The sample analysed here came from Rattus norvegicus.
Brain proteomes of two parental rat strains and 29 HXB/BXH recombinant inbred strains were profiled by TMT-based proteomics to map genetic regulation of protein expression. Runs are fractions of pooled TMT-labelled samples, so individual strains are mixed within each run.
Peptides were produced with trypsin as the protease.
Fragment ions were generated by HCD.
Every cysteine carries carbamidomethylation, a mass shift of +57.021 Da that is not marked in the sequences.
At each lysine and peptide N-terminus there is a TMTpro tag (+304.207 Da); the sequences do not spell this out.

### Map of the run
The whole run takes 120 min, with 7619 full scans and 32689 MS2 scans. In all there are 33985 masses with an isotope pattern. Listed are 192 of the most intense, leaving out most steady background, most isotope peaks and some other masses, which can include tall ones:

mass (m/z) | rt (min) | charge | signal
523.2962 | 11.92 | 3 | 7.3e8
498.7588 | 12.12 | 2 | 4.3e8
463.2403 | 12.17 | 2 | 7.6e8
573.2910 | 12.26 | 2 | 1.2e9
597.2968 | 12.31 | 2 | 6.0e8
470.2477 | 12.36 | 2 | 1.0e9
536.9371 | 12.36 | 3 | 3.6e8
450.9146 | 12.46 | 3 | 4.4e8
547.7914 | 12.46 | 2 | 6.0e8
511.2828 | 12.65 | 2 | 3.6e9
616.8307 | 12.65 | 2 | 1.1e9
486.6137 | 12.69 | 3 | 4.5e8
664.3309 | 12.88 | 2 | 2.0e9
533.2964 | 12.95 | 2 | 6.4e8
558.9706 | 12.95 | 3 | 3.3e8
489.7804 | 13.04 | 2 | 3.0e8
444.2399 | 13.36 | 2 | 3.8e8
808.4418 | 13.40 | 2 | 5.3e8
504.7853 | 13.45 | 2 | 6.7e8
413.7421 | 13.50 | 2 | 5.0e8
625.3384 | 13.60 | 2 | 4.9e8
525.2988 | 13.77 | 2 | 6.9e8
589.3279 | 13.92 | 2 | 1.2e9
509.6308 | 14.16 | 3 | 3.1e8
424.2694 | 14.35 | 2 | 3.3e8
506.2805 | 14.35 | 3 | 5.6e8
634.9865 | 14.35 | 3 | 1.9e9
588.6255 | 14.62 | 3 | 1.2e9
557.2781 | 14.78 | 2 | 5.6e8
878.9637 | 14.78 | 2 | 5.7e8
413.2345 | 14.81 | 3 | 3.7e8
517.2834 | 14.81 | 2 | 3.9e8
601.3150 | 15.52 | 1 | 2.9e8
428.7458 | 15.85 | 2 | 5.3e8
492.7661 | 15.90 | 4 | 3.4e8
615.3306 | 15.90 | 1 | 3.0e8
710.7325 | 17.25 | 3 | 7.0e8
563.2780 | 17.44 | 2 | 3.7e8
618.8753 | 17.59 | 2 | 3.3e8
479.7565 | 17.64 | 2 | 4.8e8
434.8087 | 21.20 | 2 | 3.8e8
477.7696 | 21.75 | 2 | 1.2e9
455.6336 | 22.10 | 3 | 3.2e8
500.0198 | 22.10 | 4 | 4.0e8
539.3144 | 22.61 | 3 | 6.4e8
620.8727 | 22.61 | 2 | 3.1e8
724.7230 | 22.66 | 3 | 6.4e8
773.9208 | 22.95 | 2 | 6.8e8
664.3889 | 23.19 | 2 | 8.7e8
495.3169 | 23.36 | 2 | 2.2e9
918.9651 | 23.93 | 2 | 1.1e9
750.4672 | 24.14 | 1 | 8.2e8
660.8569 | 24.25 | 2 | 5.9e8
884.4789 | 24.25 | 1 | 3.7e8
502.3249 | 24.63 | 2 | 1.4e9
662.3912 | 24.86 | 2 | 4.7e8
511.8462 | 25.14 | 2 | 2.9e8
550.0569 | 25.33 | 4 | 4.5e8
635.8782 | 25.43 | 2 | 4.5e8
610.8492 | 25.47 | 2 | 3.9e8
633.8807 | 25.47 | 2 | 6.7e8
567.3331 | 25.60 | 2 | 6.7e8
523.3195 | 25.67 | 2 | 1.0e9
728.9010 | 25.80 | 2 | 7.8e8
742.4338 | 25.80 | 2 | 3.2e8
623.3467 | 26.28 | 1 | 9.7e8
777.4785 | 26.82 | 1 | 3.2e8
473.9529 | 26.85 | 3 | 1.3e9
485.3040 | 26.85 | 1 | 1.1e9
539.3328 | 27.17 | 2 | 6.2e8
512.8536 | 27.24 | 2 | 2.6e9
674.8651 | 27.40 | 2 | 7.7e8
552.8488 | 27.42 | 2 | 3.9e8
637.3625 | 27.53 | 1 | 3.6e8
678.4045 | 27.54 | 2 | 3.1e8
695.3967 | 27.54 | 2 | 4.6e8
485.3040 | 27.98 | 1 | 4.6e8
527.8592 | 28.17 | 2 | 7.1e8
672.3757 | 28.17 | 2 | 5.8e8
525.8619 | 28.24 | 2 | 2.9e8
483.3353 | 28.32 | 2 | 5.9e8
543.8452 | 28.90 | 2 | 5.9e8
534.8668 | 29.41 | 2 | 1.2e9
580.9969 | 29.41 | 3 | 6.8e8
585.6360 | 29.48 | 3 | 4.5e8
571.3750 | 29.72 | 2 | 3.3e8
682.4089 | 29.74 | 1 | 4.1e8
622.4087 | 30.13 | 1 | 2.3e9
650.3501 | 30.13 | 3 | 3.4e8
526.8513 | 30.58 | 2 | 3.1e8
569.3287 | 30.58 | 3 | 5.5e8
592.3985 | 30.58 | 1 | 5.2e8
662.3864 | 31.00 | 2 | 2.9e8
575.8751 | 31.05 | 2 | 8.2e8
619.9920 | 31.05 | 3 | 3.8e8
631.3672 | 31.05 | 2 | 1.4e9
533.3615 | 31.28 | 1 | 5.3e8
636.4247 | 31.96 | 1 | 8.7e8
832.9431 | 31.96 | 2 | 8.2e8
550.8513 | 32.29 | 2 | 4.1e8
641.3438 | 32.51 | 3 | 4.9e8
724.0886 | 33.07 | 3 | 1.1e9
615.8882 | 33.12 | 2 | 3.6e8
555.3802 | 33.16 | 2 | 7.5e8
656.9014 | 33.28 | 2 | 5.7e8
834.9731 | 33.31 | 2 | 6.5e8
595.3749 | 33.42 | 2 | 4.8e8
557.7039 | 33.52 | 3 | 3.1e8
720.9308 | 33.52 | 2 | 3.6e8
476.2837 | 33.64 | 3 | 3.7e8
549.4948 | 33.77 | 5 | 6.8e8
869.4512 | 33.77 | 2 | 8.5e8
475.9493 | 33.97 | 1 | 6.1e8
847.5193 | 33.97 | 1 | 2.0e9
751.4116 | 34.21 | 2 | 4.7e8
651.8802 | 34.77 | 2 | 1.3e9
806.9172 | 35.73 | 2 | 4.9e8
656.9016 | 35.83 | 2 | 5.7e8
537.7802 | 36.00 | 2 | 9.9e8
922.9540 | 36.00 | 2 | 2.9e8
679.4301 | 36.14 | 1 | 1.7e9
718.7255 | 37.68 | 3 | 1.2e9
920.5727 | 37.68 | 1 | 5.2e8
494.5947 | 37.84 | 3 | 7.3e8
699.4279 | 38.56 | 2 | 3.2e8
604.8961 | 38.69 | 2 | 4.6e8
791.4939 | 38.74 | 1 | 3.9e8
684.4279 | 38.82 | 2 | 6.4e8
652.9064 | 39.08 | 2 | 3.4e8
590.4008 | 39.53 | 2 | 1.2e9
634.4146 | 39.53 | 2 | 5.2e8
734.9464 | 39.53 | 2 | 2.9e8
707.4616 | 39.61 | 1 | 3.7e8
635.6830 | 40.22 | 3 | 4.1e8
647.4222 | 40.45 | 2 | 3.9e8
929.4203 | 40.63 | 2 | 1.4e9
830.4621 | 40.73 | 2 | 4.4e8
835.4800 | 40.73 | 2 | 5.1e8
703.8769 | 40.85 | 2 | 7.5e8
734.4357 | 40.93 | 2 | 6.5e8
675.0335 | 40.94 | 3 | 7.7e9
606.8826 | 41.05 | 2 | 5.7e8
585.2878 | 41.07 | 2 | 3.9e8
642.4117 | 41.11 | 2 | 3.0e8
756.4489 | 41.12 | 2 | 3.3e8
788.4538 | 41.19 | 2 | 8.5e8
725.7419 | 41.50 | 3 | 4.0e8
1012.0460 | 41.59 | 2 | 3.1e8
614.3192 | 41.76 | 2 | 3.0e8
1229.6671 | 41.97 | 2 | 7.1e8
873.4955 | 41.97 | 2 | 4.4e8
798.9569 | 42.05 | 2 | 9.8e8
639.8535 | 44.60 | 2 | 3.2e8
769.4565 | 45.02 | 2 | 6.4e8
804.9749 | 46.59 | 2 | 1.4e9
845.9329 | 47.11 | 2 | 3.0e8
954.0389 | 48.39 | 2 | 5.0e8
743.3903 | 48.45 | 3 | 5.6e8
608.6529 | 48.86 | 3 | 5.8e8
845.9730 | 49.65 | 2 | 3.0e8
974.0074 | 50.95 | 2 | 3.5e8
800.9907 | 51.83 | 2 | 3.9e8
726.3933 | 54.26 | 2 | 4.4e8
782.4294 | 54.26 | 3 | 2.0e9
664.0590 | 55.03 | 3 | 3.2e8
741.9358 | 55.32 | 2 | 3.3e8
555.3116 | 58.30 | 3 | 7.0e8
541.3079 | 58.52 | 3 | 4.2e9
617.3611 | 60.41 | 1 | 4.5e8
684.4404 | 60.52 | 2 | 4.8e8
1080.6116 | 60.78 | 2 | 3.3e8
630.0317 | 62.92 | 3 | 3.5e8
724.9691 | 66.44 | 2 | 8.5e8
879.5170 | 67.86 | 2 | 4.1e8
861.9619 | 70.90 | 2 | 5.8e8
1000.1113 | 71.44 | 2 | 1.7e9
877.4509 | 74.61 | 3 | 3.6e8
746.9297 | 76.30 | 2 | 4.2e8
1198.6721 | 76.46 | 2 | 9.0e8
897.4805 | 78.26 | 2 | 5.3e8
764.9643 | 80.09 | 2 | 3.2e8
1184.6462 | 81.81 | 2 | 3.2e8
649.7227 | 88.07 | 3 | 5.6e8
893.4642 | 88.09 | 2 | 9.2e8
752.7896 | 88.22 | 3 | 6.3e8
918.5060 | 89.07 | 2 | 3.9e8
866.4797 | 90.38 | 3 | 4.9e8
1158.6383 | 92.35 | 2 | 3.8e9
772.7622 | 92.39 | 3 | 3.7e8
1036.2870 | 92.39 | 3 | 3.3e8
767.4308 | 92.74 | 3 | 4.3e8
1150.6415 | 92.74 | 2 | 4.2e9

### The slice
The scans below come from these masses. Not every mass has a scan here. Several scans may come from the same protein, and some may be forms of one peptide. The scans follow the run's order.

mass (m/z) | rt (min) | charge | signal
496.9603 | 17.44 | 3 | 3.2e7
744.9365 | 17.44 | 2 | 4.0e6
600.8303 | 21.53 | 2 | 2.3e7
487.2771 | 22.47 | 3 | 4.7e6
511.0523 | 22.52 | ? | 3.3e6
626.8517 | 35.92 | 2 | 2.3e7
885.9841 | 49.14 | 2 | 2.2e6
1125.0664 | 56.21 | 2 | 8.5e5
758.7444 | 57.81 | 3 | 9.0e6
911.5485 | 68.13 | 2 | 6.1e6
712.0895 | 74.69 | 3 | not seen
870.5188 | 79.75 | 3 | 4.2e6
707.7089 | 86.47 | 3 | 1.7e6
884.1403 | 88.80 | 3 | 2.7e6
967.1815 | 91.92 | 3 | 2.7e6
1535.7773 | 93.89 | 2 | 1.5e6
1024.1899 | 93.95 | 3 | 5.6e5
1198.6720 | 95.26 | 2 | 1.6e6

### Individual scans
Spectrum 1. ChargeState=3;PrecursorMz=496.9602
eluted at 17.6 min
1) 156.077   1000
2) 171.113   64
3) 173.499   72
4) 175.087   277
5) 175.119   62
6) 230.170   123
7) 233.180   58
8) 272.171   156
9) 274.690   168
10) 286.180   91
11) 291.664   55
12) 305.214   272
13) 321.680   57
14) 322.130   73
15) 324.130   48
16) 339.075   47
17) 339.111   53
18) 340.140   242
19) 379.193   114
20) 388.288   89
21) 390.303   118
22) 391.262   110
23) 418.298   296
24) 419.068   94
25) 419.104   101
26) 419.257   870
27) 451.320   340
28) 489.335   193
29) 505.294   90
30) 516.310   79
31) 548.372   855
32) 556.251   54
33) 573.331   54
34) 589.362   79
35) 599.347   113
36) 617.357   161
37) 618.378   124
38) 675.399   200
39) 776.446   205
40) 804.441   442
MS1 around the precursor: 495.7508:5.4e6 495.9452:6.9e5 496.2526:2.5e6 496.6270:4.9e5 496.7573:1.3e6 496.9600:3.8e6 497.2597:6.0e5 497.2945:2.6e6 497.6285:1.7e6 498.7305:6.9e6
Candidates, best first:
- IAEGEHPK, probability 0.99
Ion assignments: 274.690 = y2^2, 305.214 = intact tag, 324.130 = GEH internal, 390.303 = a1, 418.298 = b1, 451.320 = y1, 489.335 = b2, 548.372 = y2, 618.378 = b3, 675.399 = b4, 776.446 = a5, 804.441 = b5

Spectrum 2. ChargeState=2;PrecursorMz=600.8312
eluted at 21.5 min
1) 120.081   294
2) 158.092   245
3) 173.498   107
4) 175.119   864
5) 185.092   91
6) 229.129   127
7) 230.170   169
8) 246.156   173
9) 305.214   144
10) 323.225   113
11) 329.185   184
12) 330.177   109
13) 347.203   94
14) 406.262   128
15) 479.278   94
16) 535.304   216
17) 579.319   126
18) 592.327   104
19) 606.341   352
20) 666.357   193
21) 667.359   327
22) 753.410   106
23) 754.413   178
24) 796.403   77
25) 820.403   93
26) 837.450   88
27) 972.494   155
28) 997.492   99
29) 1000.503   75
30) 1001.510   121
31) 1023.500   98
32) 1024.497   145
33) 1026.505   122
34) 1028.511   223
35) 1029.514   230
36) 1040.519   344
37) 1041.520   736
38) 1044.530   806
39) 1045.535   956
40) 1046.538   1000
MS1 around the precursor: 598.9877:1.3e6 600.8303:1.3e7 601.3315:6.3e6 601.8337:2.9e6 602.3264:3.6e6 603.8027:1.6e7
Candidates, best first:
- TEAFTTAR, probability 0.99
Ion assignments: 120.081 = imm F, 158.092 = y1-NH3, 175.119 = y1, 229.129 = y2-NH3, 246.156 = y2, 305.214 = intact tag, 330.177 = y3-NH3, 347.203 = y3, 406.262 = b1, 535.304 = b2, 606.341 = b3, 666.357 = y6, 753.410 = b4

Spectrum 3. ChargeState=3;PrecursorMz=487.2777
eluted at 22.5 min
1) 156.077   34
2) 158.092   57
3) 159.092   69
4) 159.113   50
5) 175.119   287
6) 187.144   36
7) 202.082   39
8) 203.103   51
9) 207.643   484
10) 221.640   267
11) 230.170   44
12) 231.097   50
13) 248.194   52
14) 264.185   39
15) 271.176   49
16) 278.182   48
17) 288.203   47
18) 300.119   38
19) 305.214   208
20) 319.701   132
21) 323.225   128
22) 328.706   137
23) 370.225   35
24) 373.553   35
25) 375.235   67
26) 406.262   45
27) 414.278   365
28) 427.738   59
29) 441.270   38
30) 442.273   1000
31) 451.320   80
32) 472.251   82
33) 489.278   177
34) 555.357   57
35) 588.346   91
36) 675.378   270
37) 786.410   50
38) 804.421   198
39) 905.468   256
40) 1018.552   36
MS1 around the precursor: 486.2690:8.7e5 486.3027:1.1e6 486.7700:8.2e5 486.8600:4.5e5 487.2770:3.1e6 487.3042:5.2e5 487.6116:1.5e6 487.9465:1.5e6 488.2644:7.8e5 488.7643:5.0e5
Candidates, best first:
- HITESVNSIR, probability 0.99
Ion assignments: 158.092 = y1-NH3, 175.119 = y1, 202.082 = NS internal, 203.103 = TE-CO internal, 221.640 = b1^2, 231.097 = TE internal, 271.176 = y2-NH3, 278.182 = b2^2, 288.203 = y2, 305.214 = intact tag, 319.701 = b3-H2O^2, 328.706 = b3^2, 375.235 = y3, 414.278 = a1, 427.738 = b5-H2O^2, 442.273 = b1, 472.251 = y4-NH3, 489.278 = y4, 555.357 = b2, 588.346 = y5, 675.378 = y6, 786.410 = y7-H2O, 804.421 = y7, 905.468 = y8, 1018.552 = y9

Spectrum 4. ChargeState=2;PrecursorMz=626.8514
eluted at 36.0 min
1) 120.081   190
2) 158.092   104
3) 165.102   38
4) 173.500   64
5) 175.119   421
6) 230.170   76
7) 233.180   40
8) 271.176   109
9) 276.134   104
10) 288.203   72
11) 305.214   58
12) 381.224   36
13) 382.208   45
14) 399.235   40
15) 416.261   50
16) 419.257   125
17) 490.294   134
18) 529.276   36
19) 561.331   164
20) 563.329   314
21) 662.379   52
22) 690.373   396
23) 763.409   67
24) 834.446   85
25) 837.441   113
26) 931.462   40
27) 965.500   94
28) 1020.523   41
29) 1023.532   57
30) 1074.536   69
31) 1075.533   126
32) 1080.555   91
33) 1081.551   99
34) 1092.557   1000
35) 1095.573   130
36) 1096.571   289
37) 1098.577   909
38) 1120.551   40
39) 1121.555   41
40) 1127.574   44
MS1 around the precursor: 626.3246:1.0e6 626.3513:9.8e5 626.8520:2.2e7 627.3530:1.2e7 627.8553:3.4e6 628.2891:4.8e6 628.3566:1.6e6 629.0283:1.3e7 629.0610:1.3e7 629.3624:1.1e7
Candidates, best first:
- NAAEFQLR, probability 0.99
Ion assignments: 120.081 = imm F, 158.092 = y1-NH3, 175.119 = y1, 271.176 = y2-NH3, 276.134 = FQ internal, 288.203 = y2, 305.214 = intact tag, 382.208 = y6^2, 399.235 = y3-NH3, 416.261 = y3, 419.257 = b1, 490.294 = b2, 561.331 = b3, 563.329 = y4, 662.379 = a4, 690.373 = b4, 763.409 = y6, 834.446 = y7, 837.441 = b5, 965.500 = b6

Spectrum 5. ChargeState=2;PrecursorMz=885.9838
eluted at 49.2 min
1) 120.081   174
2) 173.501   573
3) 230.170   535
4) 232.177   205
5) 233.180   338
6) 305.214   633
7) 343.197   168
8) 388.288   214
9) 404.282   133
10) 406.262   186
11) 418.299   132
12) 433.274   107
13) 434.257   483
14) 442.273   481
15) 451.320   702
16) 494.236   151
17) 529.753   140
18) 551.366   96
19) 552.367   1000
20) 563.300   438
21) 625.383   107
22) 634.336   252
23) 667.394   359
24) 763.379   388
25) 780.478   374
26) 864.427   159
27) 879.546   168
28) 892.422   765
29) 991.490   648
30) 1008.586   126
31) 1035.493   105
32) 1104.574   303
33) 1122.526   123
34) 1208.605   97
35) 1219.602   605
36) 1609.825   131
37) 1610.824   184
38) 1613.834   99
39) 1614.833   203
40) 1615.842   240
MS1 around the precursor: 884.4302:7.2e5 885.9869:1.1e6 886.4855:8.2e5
Candidates, best first:
- EEAEEVLDTK, probability 0.99
Ion assignments: 305.214 = intact tag, 406.262 = a1, 434.257 = b1, 451.320 = y1, 552.367 = y2, 563.300 = b2, 634.336 = b3, 667.394 = y3, 763.379 = b4, 780.478 = y4, 864.427 = a5, 879.546 = y5, 892.422 = b5, 991.490 = b6, 1008.586 = y6, 1104.574 = b7, 1219.602 = b8

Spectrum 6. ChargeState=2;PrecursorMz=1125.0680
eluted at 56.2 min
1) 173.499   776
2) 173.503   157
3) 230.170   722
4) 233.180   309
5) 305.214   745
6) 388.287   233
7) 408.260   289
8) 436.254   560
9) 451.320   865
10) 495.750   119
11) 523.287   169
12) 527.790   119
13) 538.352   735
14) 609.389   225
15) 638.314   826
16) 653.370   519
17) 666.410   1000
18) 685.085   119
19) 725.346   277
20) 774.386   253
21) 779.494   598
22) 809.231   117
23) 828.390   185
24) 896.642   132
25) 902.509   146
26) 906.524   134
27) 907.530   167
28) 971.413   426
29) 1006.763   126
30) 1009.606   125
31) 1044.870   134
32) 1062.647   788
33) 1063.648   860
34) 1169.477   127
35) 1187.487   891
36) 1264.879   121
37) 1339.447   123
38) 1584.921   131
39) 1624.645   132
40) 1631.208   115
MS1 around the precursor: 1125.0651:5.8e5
Candidates, best first:
- MSDSMDTDPSVLGASK, probability 0.99
Ion assignments: 305.214 = intact tag, 408.260 = a1, 436.254 = b1, 451.320 = y1, 523.287 = b2, 538.352 = y2, 609.389 = y3, 638.314 = b3, 666.410 = y4, 725.346 = b4, 779.494 = y5, 971.413 = b6, 1062.647 = y8, 1063.648 = y8+i, 1169.477 = b8-H2O, 1187.487 = b8

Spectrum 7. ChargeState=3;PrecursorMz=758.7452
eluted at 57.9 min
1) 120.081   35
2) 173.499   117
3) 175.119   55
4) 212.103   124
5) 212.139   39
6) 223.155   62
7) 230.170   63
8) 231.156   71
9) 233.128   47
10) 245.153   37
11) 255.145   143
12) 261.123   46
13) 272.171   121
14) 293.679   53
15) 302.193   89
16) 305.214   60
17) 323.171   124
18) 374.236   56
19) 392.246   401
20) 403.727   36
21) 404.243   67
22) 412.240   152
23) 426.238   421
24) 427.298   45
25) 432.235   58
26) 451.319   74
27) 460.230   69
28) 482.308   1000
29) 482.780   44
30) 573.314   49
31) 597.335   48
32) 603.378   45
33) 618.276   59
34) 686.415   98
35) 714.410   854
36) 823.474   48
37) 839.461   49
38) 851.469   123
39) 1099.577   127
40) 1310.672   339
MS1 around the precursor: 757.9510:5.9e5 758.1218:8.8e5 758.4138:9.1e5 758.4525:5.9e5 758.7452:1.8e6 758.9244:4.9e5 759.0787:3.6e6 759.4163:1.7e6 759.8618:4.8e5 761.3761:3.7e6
Candidates, best first:
- SPPQHIPNPYLEDPIPR, probability 0.99
Ion assignments: 175.119 = y1, 212.103 = PN internal, 233.128 = PY-CO internal, 255.145 = y2-NH3, 261.123 = PY internal, 272.171 = y2, 305.214 = intact tag, 323.171 = PPQ internal, 392.246 = b1, 426.238 = b5^2, 460.230 = PPQH internal, 482.308 = y4, 482.780 = b6^2, 573.314 = PPQHI internal, 597.335 = y5, 618.276 = PYLED internal, 686.415 = a4, 714.410 = b4, 823.474 = a5, 839.461 = y7, 851.469 = b5, 1099.577 = y9, 1310.672 = y11

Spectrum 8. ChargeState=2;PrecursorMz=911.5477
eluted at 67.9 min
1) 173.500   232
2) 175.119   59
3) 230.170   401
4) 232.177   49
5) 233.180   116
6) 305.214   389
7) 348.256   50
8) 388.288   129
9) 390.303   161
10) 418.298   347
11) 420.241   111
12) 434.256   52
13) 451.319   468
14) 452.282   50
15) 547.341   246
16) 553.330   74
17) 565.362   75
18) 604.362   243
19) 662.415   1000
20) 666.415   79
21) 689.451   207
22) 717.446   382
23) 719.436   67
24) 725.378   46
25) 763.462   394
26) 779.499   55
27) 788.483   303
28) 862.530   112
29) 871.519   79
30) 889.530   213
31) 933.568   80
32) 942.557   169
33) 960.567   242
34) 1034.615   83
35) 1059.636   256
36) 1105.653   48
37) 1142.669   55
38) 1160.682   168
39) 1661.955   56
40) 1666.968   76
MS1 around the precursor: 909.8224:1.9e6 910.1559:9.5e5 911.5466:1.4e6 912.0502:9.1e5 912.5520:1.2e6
Candidates, best first:
- LEGLATAVTPNK, probability 0.99
Ion assignments: 305.214 = intact tag, 390.303 = a1, 418.298 = b1, 451.319 = y1, 547.341 = b2, 553.330 = y8^2, 565.362 = y2, 604.362 = b3, 662.415 = y3, 689.451 = a4, 717.446 = b4, 763.462 = y4, 788.483 = b5, 862.530 = y5, 871.519 = b6-H2O, 889.530 = b6, 933.568 = y6, 942.557 = b7-H2O, 960.567 = b7, 1034.615 = y7, 1059.636 = b8, 1105.653 = y8, 1142.669 = b9-H2O, 1160.682 = b9

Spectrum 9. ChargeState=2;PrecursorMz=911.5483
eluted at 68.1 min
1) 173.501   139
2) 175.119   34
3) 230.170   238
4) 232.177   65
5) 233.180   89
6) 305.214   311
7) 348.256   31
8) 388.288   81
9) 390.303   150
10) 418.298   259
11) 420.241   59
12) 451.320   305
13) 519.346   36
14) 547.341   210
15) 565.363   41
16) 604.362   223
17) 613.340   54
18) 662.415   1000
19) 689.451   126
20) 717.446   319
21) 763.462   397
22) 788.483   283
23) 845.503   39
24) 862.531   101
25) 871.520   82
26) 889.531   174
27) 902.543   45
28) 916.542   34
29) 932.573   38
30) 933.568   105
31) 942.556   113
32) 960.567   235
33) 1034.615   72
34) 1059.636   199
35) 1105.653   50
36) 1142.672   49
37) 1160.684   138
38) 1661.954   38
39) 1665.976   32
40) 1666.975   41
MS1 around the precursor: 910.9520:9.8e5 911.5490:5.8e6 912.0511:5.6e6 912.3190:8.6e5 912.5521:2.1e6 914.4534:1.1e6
The same precursor as scan 8 and at about the same time. Shared peaks include scan 8's y1, y2, y3, y4, y5, y6, y7 and y8.
Candidates, best first:
- LEGLATAVTPNK, probability 0.99
Ion assignments: 305.214 = intact tag, 390.303 = a1, 418.298 = b1, 451.320 = y1, 519.346 = a2, 547.341 = b2, 565.363 = y2, 604.362 = b3, 662.415 = y3, 689.451 = a4, 717.446 = b4, 763.462 = y4, 788.483 = b5, 845.503 = y5-NH3, 862.531 = y5, 871.520 = b6-H2O, 889.531 = b6, 902.543 = parent-H2O^2, 916.542 = y6-NH3, 932.573 = a7, 933.568 = y6, 942.556 = b7-H2O, 960.567 = b7, 1034.615 = y7, 1059.636 = b8, 1105.653 = y8, 1142.672 = b9-H2O, 1160.684 = b9

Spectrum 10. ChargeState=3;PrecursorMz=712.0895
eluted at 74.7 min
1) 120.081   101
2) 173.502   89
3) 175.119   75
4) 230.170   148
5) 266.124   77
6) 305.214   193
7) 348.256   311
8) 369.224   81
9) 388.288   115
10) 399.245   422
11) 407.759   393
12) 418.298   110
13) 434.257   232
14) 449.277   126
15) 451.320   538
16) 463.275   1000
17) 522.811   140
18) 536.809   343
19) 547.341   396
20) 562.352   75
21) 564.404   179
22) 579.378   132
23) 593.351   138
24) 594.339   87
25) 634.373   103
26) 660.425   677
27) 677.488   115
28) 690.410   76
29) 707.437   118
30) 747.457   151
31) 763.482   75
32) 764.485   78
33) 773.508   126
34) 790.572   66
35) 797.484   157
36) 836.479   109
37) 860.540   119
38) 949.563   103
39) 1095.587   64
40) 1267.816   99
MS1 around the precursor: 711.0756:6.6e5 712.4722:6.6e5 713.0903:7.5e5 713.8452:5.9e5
Candidates, best first:
- EIIHQFILEQQK, probability 0.99
Ion assignments: 120.081 = imm F, 266.124 = HQ internal, 305.214 = intact tag, 399.245 = b4^2, 434.257 = b1, 451.320 = y1, 463.275 = b5^2, 536.809 = b6^2, 547.341 = b2, 562.352 = y2-NH3, 579.378 = y2, 593.351 = b7^2, 660.425 = b3, 690.410 = y3-NH3, 707.437 = y3, 797.484 = b4, 836.479 = y4, 949.563 = y5

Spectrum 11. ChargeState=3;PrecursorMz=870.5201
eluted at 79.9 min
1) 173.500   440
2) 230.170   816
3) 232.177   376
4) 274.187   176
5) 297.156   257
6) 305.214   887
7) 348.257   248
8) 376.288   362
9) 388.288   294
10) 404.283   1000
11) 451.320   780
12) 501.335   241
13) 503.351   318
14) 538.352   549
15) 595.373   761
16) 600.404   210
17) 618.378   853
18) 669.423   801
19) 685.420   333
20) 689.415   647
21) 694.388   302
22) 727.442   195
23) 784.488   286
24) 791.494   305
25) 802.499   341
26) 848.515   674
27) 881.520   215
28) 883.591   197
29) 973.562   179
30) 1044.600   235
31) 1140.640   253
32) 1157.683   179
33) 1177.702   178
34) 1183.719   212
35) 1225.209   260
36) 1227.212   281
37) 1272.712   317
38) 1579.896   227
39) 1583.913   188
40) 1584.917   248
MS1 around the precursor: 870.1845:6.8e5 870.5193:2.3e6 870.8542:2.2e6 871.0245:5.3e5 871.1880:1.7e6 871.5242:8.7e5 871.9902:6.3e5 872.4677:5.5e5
Candidates, best first:
- VVDALGNAIDGKGPVGSK, probability 0.99
Ion assignments: 305.214 = intact tag, 376.288 = a1, 404.283 = b1, 451.320 = y1, 503.351 = b2, 538.352 = y2, 595.373 = y3, 618.378 = b3, 669.423 = y8^2, 689.415 = b4, 784.488 = b5-H2O, 791.494 = y5, 802.499 = b5, 848.515 = y6, 881.520 = b12^2, 973.562 = b7, 1044.600 = b8, 1157.683 = b9, 1272.712 = b10

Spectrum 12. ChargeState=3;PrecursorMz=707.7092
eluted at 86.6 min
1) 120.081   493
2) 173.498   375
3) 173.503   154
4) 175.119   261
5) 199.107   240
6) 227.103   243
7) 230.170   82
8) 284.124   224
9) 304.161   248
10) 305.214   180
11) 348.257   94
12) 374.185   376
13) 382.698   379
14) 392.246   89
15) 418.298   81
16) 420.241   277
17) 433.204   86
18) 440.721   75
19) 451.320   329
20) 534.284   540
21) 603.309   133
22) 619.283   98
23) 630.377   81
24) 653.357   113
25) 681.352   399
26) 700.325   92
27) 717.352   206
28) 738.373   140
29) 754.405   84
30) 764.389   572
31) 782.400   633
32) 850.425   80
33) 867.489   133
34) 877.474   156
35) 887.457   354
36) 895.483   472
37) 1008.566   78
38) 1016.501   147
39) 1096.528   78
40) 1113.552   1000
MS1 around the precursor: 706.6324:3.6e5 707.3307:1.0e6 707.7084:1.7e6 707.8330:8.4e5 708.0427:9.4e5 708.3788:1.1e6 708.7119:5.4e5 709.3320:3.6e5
Candidates, best first:
- DNFTLIPEGINGIEER, probability 0.99
Ion assignments: 120.081 = imm F, 175.119 = y1, 199.107 = PE-CO internal, 227.103 = PE internal, 284.124 = PEG internal, 304.161 = y2, 305.214 = intact tag, 392.246 = a1, 420.241 = b1, 433.204 = y3, 534.284 = b2, 603.309 = y5, 653.357 = a3, 681.352 = b3, 700.325 = y6-NH3, 717.352 = y6, 754.405 = a4, 764.389 = b4-H2O, 782.400 = b4, 867.489 = a5, 877.474 = b5-H2O, 887.457 = y8, 895.483 = b5, 1008.566 = b6, 1016.501 = y9, 1096.528 = y10-NH3, 1113.552 = y10

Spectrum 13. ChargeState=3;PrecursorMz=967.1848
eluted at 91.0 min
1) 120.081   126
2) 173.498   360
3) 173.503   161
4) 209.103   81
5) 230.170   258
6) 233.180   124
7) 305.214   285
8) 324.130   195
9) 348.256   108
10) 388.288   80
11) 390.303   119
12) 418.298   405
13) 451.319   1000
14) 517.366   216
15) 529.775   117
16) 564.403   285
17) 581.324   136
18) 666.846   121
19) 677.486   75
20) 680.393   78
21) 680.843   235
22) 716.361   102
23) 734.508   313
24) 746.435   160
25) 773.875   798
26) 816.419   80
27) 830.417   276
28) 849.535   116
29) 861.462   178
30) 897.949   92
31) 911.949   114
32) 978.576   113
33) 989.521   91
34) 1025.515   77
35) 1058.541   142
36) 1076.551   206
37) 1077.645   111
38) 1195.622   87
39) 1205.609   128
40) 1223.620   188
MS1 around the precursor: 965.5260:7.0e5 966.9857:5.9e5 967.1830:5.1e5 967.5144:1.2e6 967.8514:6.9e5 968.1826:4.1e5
Candidates, best first:
- IVNDDQSFHADLYVEDGLIK, probability 0.99
Ion assignments: 120.081 = imm F, 209.103 = HA internal, 305.214 = intact tag, 324.130 = HAD internal, 390.303 = a1, 418.298 = b1, 451.319 = y1, 517.366 = b2, 564.403 = y2, 677.486 = y3, 680.843 = b9^2, 716.361 = b10^2, 734.508 = y4, 746.435 = b4, 773.875 = b11^2, 830.417 = b12^2, 849.535 = y5, 861.462 = b5, 911.949 = b13^2, 978.576 = y6, 989.521 = b6, 1058.541 = b7-H2O, 1076.551 = b7, 1077.645 = y7, 1195.622 = a8, 1205.609 = b8-H2O, 1223.620 = b8

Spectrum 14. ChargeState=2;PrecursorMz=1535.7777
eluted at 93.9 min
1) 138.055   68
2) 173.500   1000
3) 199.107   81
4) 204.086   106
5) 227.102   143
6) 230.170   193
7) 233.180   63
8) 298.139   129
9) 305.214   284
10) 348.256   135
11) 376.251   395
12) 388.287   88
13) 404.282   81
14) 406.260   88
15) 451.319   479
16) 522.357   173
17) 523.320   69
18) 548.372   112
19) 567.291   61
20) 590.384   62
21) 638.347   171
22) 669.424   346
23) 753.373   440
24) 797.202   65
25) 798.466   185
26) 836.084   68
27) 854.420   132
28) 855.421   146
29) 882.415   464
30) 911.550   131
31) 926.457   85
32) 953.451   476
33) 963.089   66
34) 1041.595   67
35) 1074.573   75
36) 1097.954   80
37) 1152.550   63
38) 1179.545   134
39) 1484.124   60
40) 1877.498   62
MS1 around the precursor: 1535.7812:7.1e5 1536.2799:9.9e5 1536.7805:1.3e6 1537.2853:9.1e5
Candidates, best first:
- AFDDEAPEPEAAPSLWEIEFAK, probability 0.99
Ion assignments: 199.107 = PE-CO internal, 227.102 = PE internal, 298.139 = EAP internal, 305.214 = intact tag, 348.256 = a1, 376.251 = b1, 451.319 = y1, 522.357 = y2, 523.320 = b2, 638.347 = b3, 669.424 = y3, 753.373 = b4, 798.466 = y4, 854.420 = a5, 882.415 = b5, 911.550 = y5, 953.451 = b6, 1179.545 = b8

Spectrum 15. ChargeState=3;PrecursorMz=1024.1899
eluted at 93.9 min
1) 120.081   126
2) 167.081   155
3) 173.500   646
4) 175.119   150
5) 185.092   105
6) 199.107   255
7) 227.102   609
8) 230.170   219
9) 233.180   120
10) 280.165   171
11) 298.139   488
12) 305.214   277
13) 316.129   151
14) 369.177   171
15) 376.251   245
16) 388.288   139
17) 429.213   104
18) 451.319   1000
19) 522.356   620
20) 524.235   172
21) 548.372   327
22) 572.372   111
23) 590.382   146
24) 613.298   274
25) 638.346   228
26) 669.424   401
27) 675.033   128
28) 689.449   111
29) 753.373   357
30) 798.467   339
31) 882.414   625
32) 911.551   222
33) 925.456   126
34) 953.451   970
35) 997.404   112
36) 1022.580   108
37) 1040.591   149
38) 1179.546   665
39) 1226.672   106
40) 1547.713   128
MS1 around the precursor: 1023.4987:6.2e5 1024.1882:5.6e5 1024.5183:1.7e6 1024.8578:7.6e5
The same neutral mass as scan 14, in a different charge state and at about the same time. Recurring here: that scan's b5, b6, b8, y1, y2, y3, y4 and y5.
Candidates, best first:
- AFDDEAPEPEAAPSLWEIEFAK, probability 0.99
Ion assignments: 120.081 = imm F, 167.081 = PS-H2O internal, 185.092 = PS internal, 199.107 = PE-CO internal, 227.102 = PE internal, 298.139 = EAP internal, 305.214 = intact tag, 316.129 = WE internal, 369.177 = PEAA internal, 376.251 = b1, 429.213 = LWE internal, 451.319 = y1, 522.356 = y2, 524.235 = PEPEA internal, 613.298 = PSLWE internal, 638.346 = b3, 669.424 = y3, 753.373 = b4, 798.467 = y4, 882.414 = b5, 911.551 = y5, 925.456 = a6, 953.451 = b6, 1022.580 = y6-H2O, 1040.591 = y6, 1179.546 = b8, 1226.672 = y7, 1547.713 = b12

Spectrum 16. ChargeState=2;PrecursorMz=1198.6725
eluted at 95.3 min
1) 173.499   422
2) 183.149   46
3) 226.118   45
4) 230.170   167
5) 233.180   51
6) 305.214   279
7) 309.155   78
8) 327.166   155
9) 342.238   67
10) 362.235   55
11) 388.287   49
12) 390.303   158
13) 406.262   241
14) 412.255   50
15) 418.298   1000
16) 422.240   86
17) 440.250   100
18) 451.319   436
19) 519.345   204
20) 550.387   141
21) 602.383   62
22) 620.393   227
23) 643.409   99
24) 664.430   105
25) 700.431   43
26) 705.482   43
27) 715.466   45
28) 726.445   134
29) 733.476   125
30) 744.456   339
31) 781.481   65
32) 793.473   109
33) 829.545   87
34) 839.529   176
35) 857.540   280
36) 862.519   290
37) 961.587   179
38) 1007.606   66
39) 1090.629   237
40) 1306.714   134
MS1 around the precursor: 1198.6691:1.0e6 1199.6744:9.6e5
Candidates, best first:
- TITLEVEPSDTIENVK, probability 0.99
Ion assignments: 305.214 = intact tag, 406.262 = b1, 451.319 = y1, 519.345 = b2, 550.387 = y2, 602.383 = b3-H2O, 620.393 = b3, 664.430 = y3, 705.482 = a4, 715.466 = b4-H2O, 733.476 = b4, 793.473 = y4, 862.519 = b5, 961.587 = b6, 1007.606 = y6, 1090.629 = b7, 1306.714 = y9

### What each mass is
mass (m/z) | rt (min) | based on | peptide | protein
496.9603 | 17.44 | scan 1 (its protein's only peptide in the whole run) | IAEGEHPK | Stt3b (rests on one peptide)
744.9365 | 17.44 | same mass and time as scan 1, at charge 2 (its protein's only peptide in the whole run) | IAEGEHPK | Stt3b (rests on one peptide)
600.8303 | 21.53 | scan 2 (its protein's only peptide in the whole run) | TEAFTTAR | Abcd2 (rests on one peptide)
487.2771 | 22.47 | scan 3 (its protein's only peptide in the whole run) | HITESVNSIR | Plcb3 (rests on one peptide)
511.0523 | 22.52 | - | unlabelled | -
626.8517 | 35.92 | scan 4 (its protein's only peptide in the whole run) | NAAEFQLR | A1bg (rests on one peptide)
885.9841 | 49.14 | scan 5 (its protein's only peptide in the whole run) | EEAEEVLDTK | Rai1 (rests on one peptide)
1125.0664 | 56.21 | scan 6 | MSDSMDTDPSVLGASK | Rab3b
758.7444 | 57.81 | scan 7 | SPPQHIPNPYLEDPIPR | Jcad
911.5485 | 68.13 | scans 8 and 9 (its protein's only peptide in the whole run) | LEGLATAVTPNK | Osbpl11 (rests on one peptide)
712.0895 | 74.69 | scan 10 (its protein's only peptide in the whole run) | EIIHQFILEQQK | Nlk (rests on one peptide)
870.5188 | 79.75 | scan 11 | VVDALGNAIDGKGPVGSK | Atp5f1a
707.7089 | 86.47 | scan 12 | DNFTLIPEGINGIEER | Dpysl4
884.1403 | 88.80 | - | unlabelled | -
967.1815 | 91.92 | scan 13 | IVNDDQSFHADLYVEDGLIK | Dpysl4
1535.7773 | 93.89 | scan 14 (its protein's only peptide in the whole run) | AFDDEAPEPEAAPSLWEIEFAK | Mrps31 (rests on one peptide)
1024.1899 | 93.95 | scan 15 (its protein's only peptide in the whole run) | AFDDEAPEPEAAPSLWEIEFAK | Mrps31 (rests on one peptide)
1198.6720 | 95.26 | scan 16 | TITLEVEPSDTIENVK | Uba52 (or a close relative)

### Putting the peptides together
- Scans 12 and 13: 2 peptides of Dihydropyrimidinase-related protein 4 (Dpysl4, Q62951). These scans cover residues 16-35 and 338-353 of its 564 residues.